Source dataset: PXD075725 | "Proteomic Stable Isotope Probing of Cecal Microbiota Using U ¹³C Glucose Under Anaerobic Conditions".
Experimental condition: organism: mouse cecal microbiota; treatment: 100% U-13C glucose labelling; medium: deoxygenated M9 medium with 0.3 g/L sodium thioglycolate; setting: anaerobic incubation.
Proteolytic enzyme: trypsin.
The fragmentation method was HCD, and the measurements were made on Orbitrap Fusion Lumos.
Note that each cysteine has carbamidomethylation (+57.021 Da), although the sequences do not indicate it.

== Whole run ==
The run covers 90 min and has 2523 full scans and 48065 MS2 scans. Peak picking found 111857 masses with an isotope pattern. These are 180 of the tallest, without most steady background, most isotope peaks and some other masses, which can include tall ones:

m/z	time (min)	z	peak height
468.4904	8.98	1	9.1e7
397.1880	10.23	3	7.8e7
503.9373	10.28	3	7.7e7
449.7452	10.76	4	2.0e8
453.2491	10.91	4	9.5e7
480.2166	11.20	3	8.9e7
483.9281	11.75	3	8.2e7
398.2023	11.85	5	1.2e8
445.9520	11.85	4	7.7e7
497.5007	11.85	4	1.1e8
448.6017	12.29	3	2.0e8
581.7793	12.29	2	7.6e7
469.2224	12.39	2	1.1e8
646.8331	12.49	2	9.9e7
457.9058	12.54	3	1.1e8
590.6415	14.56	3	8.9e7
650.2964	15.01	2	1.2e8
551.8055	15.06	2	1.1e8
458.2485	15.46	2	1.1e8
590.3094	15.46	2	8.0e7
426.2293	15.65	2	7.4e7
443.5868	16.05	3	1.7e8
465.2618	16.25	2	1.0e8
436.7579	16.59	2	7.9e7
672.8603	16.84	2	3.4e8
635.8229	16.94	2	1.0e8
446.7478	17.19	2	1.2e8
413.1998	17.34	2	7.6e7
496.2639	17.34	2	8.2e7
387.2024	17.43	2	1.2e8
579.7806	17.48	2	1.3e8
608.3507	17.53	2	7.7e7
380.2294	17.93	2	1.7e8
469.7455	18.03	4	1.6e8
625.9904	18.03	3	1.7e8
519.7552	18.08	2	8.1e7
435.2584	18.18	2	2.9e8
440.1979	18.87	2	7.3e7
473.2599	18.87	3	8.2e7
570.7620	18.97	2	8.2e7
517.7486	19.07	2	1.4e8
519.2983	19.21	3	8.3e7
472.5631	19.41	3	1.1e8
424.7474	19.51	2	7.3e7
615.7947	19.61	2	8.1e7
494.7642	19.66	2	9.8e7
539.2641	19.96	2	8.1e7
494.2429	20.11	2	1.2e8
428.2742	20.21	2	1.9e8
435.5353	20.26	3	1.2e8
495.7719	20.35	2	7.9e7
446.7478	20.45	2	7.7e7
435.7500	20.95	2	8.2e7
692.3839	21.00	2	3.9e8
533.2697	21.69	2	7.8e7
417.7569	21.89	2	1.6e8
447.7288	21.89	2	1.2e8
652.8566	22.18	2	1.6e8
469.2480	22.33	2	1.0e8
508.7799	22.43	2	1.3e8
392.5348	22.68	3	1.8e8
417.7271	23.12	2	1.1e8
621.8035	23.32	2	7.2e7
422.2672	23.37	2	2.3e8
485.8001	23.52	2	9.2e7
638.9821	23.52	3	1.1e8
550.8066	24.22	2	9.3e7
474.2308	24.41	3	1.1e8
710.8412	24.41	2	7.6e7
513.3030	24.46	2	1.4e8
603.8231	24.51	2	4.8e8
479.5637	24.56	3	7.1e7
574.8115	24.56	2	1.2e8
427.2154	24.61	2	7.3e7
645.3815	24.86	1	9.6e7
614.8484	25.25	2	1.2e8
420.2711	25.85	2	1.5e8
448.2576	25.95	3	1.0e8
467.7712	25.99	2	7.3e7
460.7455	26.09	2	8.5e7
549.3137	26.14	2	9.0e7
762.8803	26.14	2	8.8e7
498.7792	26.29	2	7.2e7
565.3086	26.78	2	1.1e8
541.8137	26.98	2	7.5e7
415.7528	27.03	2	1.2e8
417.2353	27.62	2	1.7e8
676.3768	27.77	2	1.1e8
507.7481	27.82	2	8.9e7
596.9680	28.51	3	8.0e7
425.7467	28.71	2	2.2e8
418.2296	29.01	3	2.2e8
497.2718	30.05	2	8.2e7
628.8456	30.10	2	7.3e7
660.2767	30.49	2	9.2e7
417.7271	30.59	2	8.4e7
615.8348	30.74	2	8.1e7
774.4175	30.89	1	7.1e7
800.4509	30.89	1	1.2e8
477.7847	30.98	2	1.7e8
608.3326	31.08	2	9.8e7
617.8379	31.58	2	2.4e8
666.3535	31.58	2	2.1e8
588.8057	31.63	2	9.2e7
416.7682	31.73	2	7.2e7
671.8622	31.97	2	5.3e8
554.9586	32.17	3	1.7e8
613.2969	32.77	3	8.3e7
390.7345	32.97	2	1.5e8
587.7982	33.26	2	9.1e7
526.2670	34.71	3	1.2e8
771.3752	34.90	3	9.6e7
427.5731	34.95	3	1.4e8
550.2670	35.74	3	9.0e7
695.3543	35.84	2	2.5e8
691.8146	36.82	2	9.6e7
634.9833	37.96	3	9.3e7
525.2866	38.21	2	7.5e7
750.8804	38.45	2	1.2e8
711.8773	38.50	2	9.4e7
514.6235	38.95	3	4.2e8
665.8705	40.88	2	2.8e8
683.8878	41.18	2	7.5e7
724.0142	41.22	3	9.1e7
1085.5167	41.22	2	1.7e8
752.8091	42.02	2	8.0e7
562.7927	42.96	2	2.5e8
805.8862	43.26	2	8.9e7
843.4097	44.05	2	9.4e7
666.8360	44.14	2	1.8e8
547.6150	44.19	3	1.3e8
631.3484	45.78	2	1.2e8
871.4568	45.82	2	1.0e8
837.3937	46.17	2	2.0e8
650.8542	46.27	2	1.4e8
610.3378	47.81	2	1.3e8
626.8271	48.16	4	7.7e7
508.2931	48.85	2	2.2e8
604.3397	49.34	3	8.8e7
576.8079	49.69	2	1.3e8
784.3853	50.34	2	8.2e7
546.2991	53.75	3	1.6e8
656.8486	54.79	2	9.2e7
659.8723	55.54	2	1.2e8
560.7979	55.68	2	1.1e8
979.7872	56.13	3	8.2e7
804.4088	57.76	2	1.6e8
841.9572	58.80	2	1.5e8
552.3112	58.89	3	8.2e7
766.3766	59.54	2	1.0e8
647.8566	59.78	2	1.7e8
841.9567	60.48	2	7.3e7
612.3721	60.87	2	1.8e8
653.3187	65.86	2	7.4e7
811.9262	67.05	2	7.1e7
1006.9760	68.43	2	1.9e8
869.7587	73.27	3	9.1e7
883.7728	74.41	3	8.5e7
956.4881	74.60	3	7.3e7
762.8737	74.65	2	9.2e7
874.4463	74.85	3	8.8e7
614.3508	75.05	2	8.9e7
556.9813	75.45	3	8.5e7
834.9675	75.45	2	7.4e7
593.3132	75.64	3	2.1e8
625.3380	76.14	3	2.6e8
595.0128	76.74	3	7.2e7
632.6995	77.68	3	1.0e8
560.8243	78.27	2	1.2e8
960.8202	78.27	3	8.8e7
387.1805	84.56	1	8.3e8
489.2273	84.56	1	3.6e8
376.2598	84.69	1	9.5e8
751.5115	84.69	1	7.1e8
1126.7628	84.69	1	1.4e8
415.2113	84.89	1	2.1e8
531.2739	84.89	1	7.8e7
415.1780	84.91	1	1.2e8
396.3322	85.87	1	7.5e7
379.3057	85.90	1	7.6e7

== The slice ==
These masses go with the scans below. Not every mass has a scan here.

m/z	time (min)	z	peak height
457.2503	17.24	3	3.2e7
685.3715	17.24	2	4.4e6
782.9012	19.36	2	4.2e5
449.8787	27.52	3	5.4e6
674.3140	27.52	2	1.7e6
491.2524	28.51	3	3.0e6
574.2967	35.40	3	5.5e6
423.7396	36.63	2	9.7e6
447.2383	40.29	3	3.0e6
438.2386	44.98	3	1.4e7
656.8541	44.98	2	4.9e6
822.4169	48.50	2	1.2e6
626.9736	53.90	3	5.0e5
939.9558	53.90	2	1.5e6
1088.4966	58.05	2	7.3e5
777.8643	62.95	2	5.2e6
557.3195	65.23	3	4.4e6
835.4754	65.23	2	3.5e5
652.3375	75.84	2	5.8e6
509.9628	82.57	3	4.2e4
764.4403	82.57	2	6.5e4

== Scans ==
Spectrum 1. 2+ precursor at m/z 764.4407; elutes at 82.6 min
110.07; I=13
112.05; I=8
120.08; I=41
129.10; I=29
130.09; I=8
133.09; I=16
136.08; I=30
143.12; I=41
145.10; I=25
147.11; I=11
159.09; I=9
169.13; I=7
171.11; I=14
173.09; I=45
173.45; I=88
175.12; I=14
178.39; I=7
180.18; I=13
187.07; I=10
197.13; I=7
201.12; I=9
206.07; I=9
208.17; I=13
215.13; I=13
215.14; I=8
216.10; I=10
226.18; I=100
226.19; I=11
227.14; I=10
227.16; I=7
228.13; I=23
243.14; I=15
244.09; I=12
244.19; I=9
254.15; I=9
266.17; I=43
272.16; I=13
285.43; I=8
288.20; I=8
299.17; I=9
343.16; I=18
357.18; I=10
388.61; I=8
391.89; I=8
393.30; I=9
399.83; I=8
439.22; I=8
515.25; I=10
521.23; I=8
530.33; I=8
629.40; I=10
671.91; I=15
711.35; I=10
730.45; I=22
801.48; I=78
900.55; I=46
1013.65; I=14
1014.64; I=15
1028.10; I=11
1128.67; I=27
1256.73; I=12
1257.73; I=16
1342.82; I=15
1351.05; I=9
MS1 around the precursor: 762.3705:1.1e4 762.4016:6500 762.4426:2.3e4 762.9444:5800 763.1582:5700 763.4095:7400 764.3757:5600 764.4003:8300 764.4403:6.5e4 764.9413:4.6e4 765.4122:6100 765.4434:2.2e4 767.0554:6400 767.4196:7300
Call: TAVQDLVATVLERI
Certainty: 0.99
Assignments:
- a(2), 145.10
- b(2), 173.09
- b(3)-H2O, 254.15
- b(3), 272.16
- y(2), 288.20
- int. AVQ, 299.17
- int. VQD, 343.16
- int. QDL, 357.18
- b(5), 515.25
- y(4), 530.33
- y(5), 629.40
- y(6), 730.45
- y(7), 801.48
- y(8), 900.55
- y(9), 1013.65
- y(9) isotope, 1014.64
- y(10), 1128.67
- y(11), 1256.73
- y(11) isotope, 1257.73

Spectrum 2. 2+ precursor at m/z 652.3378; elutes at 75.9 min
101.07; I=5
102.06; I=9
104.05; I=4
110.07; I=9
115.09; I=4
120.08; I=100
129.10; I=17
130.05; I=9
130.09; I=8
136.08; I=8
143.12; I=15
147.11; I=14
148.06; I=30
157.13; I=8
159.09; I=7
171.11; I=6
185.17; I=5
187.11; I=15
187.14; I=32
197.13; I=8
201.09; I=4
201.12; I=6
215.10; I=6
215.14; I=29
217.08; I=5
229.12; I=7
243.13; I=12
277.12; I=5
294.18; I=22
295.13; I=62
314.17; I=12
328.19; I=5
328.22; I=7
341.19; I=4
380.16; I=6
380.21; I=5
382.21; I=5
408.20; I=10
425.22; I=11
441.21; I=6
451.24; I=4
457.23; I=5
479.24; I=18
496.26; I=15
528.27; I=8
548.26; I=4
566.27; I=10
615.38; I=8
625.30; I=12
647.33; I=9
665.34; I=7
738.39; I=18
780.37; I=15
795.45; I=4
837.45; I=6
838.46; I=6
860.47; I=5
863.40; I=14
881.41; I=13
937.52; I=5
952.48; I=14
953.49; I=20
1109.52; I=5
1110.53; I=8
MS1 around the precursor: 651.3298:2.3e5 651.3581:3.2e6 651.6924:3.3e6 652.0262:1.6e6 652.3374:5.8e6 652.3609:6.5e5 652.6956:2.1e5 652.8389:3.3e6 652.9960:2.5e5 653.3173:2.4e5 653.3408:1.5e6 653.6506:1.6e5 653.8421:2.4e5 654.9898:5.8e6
Call: TILWNGPAGVFE
Certainty: 0.60
Assignments:
- imm E, 102.06
- imm F, 120.08
- y(1)-H2O, 130.05
- y(1), 148.06
- imm W, 159.09
- a(2), 187.14
- b(2)-H2O, 197.13
- b(2), 215.14
- y(2)-H2O, 277.12
- y(2), 295.13
- b(3), 328.22

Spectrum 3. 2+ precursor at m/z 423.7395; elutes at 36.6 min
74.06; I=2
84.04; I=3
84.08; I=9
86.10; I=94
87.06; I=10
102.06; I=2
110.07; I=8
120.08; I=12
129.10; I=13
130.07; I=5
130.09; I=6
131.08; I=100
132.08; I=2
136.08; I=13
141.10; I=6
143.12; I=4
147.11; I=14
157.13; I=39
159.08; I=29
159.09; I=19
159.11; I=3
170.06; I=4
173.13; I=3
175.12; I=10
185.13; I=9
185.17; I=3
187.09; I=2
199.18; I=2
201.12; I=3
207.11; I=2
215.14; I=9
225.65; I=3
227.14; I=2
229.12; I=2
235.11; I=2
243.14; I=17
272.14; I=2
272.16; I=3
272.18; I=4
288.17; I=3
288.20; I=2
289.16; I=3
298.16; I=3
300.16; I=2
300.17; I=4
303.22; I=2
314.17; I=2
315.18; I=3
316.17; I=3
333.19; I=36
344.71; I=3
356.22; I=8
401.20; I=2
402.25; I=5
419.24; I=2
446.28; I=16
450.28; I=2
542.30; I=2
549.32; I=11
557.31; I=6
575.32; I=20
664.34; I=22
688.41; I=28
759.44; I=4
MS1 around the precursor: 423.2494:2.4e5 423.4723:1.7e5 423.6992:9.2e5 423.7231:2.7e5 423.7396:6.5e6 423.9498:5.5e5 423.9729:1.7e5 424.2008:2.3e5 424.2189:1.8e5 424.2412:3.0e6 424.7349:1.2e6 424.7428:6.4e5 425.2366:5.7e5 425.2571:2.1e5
Call: SALEIWK
Certainty: 0.99
Assignments:
- imm E-H2O, 84.04
- imm K-NH3, 84.08
- imm L/I, 86.10
- imm E, 102.06
- y(1)-H2O, 129.10
- y(1)-NH3, 130.09
- a(2), 131.08
- y(1), 147.11
- int. AL-CO, 157.13
- b(2), 159.08
- imm W, 159.09
- int. AL, 185.13
- int. LE-CO, 215.14
- int. LE, 243.14
- b(3), 272.16
- int. IW-CO, 272.18
- int. IW, 300.17
- int. ALE, 314.17
- y(2)-H2O, 315.18
- y(2)-NH3, 316.17
- y(2), 333.19
- y(5)²⁺, 344.71
- int. LEI, 356.22
- b(4), 401.20
- y(3), 446.28
- int. LEIW, 542.30
- y(4)-H2O, 557.31
- y(4), 575.32
- y(5), 688.41
- y(6), 759.44

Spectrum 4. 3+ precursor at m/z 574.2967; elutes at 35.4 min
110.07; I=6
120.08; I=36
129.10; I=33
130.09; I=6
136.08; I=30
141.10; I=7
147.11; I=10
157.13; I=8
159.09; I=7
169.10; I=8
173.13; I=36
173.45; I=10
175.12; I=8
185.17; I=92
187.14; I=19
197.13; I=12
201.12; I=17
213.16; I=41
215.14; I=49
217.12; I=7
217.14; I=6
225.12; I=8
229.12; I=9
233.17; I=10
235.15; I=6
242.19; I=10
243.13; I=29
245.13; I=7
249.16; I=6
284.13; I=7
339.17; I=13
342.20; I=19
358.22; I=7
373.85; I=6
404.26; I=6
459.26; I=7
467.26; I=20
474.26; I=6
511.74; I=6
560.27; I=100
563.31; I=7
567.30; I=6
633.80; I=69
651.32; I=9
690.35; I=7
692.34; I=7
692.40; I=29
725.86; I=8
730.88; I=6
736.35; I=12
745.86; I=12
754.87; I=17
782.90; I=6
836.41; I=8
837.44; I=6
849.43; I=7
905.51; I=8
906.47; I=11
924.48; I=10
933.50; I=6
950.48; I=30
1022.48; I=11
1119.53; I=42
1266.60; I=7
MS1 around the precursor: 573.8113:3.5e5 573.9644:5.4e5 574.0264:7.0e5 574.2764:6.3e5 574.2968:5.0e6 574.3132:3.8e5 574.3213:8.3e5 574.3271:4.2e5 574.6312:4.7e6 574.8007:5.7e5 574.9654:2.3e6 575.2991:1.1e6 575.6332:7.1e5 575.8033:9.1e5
Call: LVEIFPADTESDKTR
Certainty: 0.99
Assignments:
- imm F, 120.08
- int. PA-CO, 141.10
- int. PA, 169.10
- y(1), 175.12
- a(2), 185.17
- int. VE-CO, 201.12
- b(2), 213.16
- int. EI-CO, 215.14
- int. EI-H2O, 225.12
- int. VE, 229.12
- int. EI, 243.13
- int. PAD, 284.13
- b(3), 342.20
- y(3), 404.26
- y(9)²⁺, 511.74
- y(10)²⁺, 560.27
- y(11)²⁺, 633.80
- y(12)²⁺, 690.35
- y(13)-H2O²⁺, 745.86
- y(13)²⁺, 754.87
- y(7), 836.41
- y(9), 1022.48
- y(10), 1119.53
- y(11), 1266.60

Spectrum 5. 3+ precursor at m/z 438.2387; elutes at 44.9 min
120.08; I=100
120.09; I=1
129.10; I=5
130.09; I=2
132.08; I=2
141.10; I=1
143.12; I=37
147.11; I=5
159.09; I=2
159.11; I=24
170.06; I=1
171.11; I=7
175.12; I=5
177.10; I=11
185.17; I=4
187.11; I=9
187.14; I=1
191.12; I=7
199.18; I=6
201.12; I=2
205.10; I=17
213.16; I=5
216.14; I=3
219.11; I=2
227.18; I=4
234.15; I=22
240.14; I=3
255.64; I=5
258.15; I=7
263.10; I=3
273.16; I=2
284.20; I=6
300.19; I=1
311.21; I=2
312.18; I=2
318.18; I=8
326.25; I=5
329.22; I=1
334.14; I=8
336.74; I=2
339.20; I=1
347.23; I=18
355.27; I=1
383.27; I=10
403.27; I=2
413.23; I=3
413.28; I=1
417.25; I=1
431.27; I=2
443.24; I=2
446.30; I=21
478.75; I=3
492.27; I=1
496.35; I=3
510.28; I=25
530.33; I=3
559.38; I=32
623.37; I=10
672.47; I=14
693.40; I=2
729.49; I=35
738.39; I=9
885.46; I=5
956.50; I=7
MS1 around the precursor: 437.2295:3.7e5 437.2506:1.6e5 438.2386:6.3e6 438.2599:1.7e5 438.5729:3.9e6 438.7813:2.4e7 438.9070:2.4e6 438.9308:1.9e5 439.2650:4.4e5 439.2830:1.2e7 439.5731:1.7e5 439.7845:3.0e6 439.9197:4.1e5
Call: GLSVAFDLPTHR
Certainty: 0.99
Assignments:
- imm F, 120.08
- a(2), 143.12
- int. SV-CO, 159.11
- b(2), 171.11
- y(1), 175.12
- int. SV, 187.11
- int. AF-CO, 191.12
- int. LS, 201.12
- int. AF, 219.11
- b(3)-H2O, 240.14
- y(4)²⁺, 255.64
- b(3), 258.15
- int. FD, 263.10
- int. LSV, 300.19
- int. AFD, 334.14
- b(4)-H2O, 339.20
- y(3), 413.23
- y(7)²⁺, 443.24
- y(8)²⁺, 478.75
- y(4)-H2O, 492.27
- y(4), 510.28
- y(5), 623.37
- y(6), 738.39
- y(7), 885.46
- y(8), 956.50
Further peaks fit a co-eluting peptide: FGIIVISK [z=2] - y(1) 147.11, b(2) 205.10, y(2) 234.15, b(3) 318.18, y(3) 347.23, b(4) 431.27, y(4) 446.30, b(5) 530.33, y(5) 559.38, y(6) 672.47, y(7) 729.49

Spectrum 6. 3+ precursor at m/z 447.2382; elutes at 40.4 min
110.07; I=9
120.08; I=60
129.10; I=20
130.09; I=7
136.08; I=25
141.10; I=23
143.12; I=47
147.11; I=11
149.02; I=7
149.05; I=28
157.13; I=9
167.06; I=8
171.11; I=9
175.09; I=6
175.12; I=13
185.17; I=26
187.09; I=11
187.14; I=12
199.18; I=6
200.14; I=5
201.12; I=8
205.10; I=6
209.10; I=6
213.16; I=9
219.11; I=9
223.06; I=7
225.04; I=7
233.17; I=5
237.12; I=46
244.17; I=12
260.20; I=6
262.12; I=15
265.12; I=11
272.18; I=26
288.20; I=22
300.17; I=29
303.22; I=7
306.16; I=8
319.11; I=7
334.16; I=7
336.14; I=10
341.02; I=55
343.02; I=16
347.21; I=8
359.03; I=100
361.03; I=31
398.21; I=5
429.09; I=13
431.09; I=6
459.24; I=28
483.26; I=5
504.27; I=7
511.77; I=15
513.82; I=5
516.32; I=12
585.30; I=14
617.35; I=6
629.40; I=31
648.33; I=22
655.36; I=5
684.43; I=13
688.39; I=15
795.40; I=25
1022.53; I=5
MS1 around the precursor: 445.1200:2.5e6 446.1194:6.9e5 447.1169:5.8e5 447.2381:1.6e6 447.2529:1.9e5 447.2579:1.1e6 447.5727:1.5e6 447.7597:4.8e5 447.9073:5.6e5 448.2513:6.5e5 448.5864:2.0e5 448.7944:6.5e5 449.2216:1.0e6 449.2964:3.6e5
Call: AVFGGLFSEEKR
Certainty: 0.99
Assignments:
- imm F, 120.08
- a(2), 143.12
- b(2), 171.11
- y(1), 175.12
- int. FGG, 262.12
- b(3)-H2O, 300.17
- y(2), 303.22
- y(6)²⁺, 398.21
- y(8)²⁺, 483.26
- y(9)²⁺, 511.77
- y(10)²⁺, 585.30
- y(5), 648.33
- y(6), 795.40
- y(9), 1022.53

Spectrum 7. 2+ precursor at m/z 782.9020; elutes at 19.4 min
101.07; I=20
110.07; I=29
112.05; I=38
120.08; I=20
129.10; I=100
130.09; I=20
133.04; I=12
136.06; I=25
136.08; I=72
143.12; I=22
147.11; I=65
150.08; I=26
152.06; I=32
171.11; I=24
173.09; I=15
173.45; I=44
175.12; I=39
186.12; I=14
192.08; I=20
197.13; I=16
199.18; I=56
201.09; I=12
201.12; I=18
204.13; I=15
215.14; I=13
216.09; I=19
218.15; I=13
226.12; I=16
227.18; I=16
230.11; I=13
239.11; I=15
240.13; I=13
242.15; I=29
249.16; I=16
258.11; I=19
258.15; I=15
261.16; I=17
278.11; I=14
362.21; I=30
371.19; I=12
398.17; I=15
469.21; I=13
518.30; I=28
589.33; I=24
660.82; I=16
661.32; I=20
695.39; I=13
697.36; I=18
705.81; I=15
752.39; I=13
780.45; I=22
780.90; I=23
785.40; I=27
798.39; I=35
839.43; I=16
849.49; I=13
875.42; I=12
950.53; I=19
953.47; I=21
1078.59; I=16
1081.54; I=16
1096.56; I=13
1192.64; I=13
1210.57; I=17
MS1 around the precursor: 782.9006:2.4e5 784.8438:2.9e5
Call: LIQEQNSYAGVTNK
Certainty: 0.50
Lower-ranked matches: LLQEQNSYAGVTNK (confidence 0.50)
The sequence fits with Ile and with Leu.
Assignments (best match):
- imm Q, 101.07
- y(1)-H2O, 129.10
- y(1)-NH3, 130.09
- imm Y, 136.08
- y(1), 147.11
- a(2), 199.18
- b(2), 227.18
- int. GVT-H2O, 240.13
- int. GVT, 258.15
- y(2), 261.16
- y(3), 362.21
- int. IQE, 371.19
- y(5), 518.30
- y(6), 589.33
- y(12)-H2O²⁺, 660.82
- y(12)-H2O²⁺ isotope, 661.32
- y(7), 752.39
- y(8), 839.43
- y(9), 953.47
- y(10), 1081.54
- y(11), 1210.57

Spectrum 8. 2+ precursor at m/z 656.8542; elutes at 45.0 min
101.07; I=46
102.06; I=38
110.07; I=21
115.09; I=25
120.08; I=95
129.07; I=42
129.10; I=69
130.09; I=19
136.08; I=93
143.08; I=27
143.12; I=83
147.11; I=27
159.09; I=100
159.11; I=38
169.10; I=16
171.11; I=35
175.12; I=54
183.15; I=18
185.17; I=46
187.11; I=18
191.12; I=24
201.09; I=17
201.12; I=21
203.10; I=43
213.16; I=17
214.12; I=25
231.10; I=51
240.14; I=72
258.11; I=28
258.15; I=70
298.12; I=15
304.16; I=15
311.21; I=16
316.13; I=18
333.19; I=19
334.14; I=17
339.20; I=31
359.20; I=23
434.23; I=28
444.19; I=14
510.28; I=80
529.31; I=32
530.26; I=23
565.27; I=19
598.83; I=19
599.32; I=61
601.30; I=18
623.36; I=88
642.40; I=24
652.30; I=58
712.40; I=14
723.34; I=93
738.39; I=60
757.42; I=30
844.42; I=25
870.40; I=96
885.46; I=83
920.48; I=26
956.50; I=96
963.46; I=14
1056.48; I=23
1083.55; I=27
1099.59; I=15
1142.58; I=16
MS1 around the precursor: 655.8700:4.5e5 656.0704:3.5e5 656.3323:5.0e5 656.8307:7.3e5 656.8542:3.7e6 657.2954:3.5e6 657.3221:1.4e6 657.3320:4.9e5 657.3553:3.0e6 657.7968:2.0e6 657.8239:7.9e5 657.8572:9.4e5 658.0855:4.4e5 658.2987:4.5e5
The same neutral mass as scan 5, in a different charge state and at about the same time. Recurring here: scan 5's b(2), b(3), y(1), y(4), y(5), y(6), y(7) and y(8).
Call: GLSVAFDLPTHR
Certainty: 0.99
Assignments:
- imm H, 110.07
- imm F, 120.08
- a(2), 143.12
- b(2), 171.11
- y(1), 175.12
- b(3)-H2O, 240.14
- b(3), 258.15
- int. AFD, 334.14
- b(4)-H2O, 339.20
- y(7)-H2O²⁺, 434.23
- y(4), 510.28
- y(5), 623.36
- y(6), 738.39
- y(7), 885.46
- y(8), 956.50

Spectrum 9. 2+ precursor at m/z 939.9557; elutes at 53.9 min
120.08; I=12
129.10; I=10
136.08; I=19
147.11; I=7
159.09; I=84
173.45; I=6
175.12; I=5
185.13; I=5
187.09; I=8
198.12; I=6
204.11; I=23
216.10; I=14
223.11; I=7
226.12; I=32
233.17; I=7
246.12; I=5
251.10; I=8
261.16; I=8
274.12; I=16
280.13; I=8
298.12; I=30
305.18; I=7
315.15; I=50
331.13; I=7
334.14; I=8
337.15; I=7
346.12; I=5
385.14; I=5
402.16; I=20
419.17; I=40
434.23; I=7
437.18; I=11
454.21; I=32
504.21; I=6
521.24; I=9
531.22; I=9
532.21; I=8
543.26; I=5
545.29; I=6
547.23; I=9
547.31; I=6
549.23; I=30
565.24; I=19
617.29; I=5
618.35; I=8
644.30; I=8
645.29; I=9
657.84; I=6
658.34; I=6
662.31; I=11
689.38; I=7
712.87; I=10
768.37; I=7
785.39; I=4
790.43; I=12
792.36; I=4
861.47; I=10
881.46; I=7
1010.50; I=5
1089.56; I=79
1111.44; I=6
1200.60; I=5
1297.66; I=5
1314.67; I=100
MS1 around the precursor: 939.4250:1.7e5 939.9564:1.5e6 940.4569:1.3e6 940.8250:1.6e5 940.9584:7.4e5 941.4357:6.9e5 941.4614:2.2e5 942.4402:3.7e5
Call: YSWQPQPMATAAIESAK
Certainty: 0.99
Assignments:
- y(1)-H2O, 129.10
- imm Y, 136.08
- y(1), 147.11
- imm W, 159.09
- int. AI, 185.13
- int. QP-CO, 198.12
- a(2), 223.11
- int. QP, 226.12
- int. SW-CO, 246.12
- b(2), 251.10
- int. SW, 274.12
- y(3), 305.18
- int. WQ, 315.15
- b(3)-H2O, 419.17
- y(4), 434.23
- b(3), 437.18
- int. PQPM, 454.21
- int. PMATAA, 543.26
- y(11)²⁺, 545.29
- b(4)-H2O, 547.23
- y(5), 547.31
- b(4), 565.24
- y(6), 618.35
- y(13)²⁺, 657.84
- y(13)²⁺ isotope, 658.34
- y(7), 689.38
- y(14)-H2O²⁺, 712.87
- y(8), 790.43
- y(9), 861.47
- y(11), 1089.56
- y(12)-NH3, 1200.60
- y(13)-NH3, 1297.66
- y(13), 1314.67

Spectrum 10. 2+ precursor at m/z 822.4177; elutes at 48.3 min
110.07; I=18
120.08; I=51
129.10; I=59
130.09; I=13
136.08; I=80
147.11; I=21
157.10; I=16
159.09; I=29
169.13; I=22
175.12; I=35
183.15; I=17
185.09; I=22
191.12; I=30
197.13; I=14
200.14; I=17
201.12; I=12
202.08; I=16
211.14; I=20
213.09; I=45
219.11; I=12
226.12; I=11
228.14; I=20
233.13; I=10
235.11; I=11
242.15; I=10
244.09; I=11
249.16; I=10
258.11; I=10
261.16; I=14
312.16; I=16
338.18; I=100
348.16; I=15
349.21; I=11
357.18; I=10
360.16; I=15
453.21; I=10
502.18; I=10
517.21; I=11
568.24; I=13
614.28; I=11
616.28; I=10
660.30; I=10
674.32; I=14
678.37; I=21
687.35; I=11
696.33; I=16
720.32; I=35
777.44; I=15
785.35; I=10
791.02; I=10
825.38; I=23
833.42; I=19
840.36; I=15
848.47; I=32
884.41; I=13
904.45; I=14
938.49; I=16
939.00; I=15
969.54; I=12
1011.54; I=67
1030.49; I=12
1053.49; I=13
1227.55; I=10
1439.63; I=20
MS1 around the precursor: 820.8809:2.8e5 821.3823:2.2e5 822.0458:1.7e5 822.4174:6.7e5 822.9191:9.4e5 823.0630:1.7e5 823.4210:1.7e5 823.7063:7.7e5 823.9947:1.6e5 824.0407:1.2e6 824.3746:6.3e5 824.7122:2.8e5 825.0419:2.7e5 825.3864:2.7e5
Call: AFSNNVYAVSELTTK
Certainty: 0.99
Assignments:
- imm F, 120.08
- y(1)-H2O, 129.10
- y(1)-NH3, 130.09
- imm Y, 136.08
- y(1), 147.11
- a(2), 191.12
- b(2), 219.11
- y(3), 349.21
- b(5)-NH3, 517.21
- b(6)-NH3, 616.28
- y(6), 678.37
- y(7), 777.44
- y(8), 848.47
- y(9), 1011.54

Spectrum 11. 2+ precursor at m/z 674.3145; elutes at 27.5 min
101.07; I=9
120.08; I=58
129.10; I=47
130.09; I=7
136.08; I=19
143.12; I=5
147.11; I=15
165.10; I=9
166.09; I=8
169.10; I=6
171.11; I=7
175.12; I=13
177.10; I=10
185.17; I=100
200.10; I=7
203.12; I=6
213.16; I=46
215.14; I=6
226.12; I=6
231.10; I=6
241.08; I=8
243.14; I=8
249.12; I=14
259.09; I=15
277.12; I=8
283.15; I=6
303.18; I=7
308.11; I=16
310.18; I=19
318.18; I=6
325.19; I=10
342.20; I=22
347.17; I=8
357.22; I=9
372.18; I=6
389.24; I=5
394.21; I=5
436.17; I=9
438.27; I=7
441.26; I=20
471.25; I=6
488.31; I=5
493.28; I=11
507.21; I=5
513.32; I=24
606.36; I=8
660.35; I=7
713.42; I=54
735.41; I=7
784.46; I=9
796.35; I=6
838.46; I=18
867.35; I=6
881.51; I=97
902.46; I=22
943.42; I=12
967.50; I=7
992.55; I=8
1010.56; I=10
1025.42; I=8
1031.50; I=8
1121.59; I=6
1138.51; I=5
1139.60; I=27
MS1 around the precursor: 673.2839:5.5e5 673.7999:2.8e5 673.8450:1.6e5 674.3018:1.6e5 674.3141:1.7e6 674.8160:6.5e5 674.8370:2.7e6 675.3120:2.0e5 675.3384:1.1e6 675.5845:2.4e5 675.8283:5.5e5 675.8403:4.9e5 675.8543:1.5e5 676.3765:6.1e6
Call: EFKFDNAADYK
Certainty: 0.99
Assignments:
- imm F, 120.08
- y(1)-H2O, 129.10
- y(1)-NH3, 130.09
- imm Y, 136.08
- y(1), 147.11
- a(2), 249.12
- b(2), 277.12
- y(2), 310.18
- y(7), 796.35
- y(8), 943.42
Further peaks fit a co-eluting peptide: IGFEGGQM[Oxidation]PIQR [z=2] - b(2) 171.11, y(1) 175.12, y(2) 303.18, b(3) 318.18, y(4) 513.32, y(5) 660.35, y(8) 902.46, y(9) 1031.50

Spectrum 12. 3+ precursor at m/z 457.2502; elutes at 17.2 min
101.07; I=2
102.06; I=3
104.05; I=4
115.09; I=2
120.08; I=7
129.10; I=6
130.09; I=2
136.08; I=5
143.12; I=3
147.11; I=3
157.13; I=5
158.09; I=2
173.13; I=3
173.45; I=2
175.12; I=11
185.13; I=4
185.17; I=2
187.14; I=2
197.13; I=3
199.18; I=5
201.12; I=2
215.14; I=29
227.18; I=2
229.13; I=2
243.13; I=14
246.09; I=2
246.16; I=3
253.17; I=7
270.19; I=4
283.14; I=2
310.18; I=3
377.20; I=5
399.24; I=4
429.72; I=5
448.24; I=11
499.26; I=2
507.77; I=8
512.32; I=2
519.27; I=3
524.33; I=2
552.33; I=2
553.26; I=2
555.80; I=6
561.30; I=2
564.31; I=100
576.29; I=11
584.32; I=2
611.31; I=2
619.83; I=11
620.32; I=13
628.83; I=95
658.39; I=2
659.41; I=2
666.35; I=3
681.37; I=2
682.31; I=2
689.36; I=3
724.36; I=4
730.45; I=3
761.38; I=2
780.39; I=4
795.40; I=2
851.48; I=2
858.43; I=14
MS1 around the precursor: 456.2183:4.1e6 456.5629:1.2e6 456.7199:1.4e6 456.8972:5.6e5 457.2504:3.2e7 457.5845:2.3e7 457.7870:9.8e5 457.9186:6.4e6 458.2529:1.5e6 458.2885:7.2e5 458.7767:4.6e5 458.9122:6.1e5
Call: IELRPGQGAAMAR
Certainty: 0.99
Assignments:
- imm Q, 101.07
- imm E, 102.06
- imm M, 104.05
- y(1)-NH3, 158.09
- y(1), 175.12
- a(2), 215.14
- y(2)-NH3, 229.13
- b(2), 243.13
- y(2), 246.16
- int. LR, 270.19
- int. PGQ, 283.14
- y(3), 377.20
- int. ELR, 399.24
- y(9)²⁺, 429.72
- y(4), 448.24
- y(10)-NH3²⁺, 499.26
- y(10)²⁺, 507.77
- b(4), 512.32
- y(5), 519.27
- y(11)-NH3²⁺, 555.80
- y(11)²⁺, 564.31
- y(6), 576.29
- y(12)-H2O²⁺, 619.83
- y(12)-NH3²⁺, 620.32
- y(12)²⁺, 628.83
- y(8), 761.38
- b(8), 851.48
- y(9), 858.43

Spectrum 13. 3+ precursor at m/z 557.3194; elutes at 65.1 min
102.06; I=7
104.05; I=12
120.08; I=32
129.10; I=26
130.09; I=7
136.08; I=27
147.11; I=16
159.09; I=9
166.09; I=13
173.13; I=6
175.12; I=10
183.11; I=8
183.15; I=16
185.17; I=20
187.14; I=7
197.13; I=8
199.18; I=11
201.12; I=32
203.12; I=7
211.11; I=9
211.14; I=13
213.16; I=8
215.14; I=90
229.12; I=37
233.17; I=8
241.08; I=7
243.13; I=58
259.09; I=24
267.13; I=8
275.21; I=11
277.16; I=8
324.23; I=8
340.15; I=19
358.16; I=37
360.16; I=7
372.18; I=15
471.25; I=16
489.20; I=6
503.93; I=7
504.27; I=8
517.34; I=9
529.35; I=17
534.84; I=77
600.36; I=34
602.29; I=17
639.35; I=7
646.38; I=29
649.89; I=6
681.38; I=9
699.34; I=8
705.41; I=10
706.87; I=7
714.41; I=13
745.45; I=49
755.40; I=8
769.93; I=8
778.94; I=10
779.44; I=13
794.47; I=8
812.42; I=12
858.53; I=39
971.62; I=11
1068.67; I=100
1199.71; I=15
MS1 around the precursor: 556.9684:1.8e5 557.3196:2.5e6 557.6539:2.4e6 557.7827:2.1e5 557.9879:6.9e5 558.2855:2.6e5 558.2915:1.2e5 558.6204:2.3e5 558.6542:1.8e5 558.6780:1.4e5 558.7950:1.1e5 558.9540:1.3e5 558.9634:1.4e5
Call: IEEVMPLLVEEIKK
Certainty: 0.99
Assignments:
- imm E, 102.06
- imm M, 104.05
- y(1)-H2O, 129.10
- y(1)-NH3, 130.09
- y(1), 147.11
- int. PL-CO, 183.15
- int. LV-CO, 185.17
- int. EV-CO, 201.12
- int. EV-H2O, 211.11
- int. PL, 211.14
- int. LV, 213.16
- a(2), 215.14
- int. EV, 229.12
- int. EE-H2O, 241.08
- b(2), 243.13
- int. EE, 259.09
- y(2), 275.21
- int. PLL, 324.23
- int. EEV-H2O, 340.15
- int. EEV, 358.16
- int. EVM, 360.16
- b(3), 372.18
- b(4), 471.25
- int. EEVM, 489.20
- y(4), 517.34
- y(9)²⁺, 534.84
- y(10)²⁺, 600.36
- b(5), 602.29
- y(5), 646.38
- y(11)²⁺, 649.89
- int. PLLVEE, 681.38
- b(6), 699.34
- y(12)-H2O²⁺, 705.41
- y(12)²⁺, 714.41
- y(6), 745.45
- y(13)-H2O²⁺, 769.93
- y(13)²⁺, 778.94
- y(13)²⁺ isotope, 779.44
- b(7), 812.42
- y(7), 858.53
- y(8), 971.62
- y(9), 1068.67
- y(10), 1199.71

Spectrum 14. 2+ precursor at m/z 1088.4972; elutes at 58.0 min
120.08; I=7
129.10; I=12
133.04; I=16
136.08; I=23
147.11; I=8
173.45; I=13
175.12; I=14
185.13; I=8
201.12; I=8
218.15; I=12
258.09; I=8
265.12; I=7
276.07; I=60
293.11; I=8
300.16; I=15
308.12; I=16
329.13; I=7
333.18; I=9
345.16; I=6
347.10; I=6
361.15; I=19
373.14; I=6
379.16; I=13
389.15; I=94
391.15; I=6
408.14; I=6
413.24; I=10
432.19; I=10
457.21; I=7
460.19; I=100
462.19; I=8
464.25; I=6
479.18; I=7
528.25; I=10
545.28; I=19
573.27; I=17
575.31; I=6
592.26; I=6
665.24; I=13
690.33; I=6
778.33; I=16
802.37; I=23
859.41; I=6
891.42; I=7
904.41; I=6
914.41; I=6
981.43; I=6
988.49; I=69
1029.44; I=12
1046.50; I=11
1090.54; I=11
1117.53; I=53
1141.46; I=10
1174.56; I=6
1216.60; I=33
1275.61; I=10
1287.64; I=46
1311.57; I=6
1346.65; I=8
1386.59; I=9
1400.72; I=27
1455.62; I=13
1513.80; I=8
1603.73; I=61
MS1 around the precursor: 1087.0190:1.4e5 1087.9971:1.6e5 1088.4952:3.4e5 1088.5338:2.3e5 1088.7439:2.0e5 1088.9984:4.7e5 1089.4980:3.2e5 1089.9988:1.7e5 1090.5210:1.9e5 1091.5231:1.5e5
Call: CDIALPCATQNELDLEDAK
Certainty: 0.99
Assignments:
- y(1)-H2O, 129.10
- a(1), 133.04
- y(1), 147.11
- int. IA, 185.13
- y(2)-NH3, 201.12
- y(2), 218.15
- int. PC, 258.09
- b(2), 276.07
- int. DIA, 300.16
- int. PCA, 329.13
- y(3), 333.18
- a(3), 361.15
- b(3), 389.15
- int. DIAL, 413.24
- a(4), 432.19
- b(4), 460.19
- a(5), 545.28
- b(5), 573.27
- y(5), 575.31
- y(6), 690.33
- y(14)²⁺, 802.37
- y(9), 1046.50
- y(10), 1174.56
- y(11), 1275.61
- y(12), 1346.65
- y(14), 1603.73

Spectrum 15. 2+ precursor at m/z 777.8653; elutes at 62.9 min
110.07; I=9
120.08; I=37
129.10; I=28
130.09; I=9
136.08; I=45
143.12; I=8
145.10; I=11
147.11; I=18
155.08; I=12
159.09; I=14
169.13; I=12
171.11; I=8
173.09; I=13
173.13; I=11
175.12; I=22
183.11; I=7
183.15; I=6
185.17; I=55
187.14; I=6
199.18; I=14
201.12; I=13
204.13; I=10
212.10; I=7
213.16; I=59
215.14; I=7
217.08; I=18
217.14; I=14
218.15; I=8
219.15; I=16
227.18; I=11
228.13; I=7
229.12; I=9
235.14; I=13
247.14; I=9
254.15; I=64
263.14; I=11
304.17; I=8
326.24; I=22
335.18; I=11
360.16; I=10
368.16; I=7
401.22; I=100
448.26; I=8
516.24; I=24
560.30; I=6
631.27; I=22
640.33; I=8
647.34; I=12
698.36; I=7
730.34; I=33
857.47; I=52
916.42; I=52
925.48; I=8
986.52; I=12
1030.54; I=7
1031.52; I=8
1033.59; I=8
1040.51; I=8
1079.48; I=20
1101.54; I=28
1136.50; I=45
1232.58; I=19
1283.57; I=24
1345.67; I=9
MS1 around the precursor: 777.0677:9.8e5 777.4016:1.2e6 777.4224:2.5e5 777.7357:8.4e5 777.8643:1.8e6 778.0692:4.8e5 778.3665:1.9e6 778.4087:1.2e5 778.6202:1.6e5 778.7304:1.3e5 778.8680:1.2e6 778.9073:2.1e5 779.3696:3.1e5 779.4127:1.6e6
Call: ATVFGYWVDDPER
Certainty: 0.99
Assignments:
- imm F, 120.08
- imm Y, 136.08
- a(2), 145.10
- b(2)-H2O, 155.08
- imm W, 159.09
- b(2), 173.09
- int. TV-CO, 173.13
- y(1), 175.12
- int. TV-H2O, 183.11
- int. TV, 201.12
- int. VF-CO, 219.15
- int. VF, 247.14
- b(3)-H2O, 254.15
- y(2), 304.17
- int. FGY, 368.16
- y(3), 401.22
- y(4), 516.24
- y(5), 631.27
- y(6), 730.34
- y(7), 916.42
- y(8), 1079.48
- y(9), 1136.50
- y(10), 1283.57

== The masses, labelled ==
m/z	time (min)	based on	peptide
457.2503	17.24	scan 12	IELRPGQGAAMAR
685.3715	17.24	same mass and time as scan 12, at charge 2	IELRPGQGAAMAR
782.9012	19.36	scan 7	LIQEQNSYAGVTNK (I or L uncertain)
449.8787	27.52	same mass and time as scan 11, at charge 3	EFKFDNAADYK
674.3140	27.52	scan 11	EFKFDNAADYK
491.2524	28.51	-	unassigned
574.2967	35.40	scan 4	LVEIFPADTESDKTR
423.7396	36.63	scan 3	SALEIWK
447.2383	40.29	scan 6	AVFGGLFSEEKR
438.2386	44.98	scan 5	GLSVAFDLPTHR
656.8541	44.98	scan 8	GLSVAFDLPTHR
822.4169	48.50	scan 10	AFSNNVYAVSELTTK
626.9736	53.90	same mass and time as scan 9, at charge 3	YSWQPQPMATAAIESAK
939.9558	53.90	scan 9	YSWQPQPMATAAIESAK
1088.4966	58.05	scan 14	CDIALPCATQNELDLEDAK
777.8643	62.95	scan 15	ATVFGYWVDDPER
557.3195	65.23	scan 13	IEEVMPLLVEEIKK
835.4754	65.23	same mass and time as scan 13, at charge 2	IEEVMPLLVEEIKK
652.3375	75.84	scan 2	TILWNGPAGVFE (uncertain)
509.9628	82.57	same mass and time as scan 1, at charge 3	TAVQDLVATVLERI
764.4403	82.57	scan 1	TAVQDLVATVLERI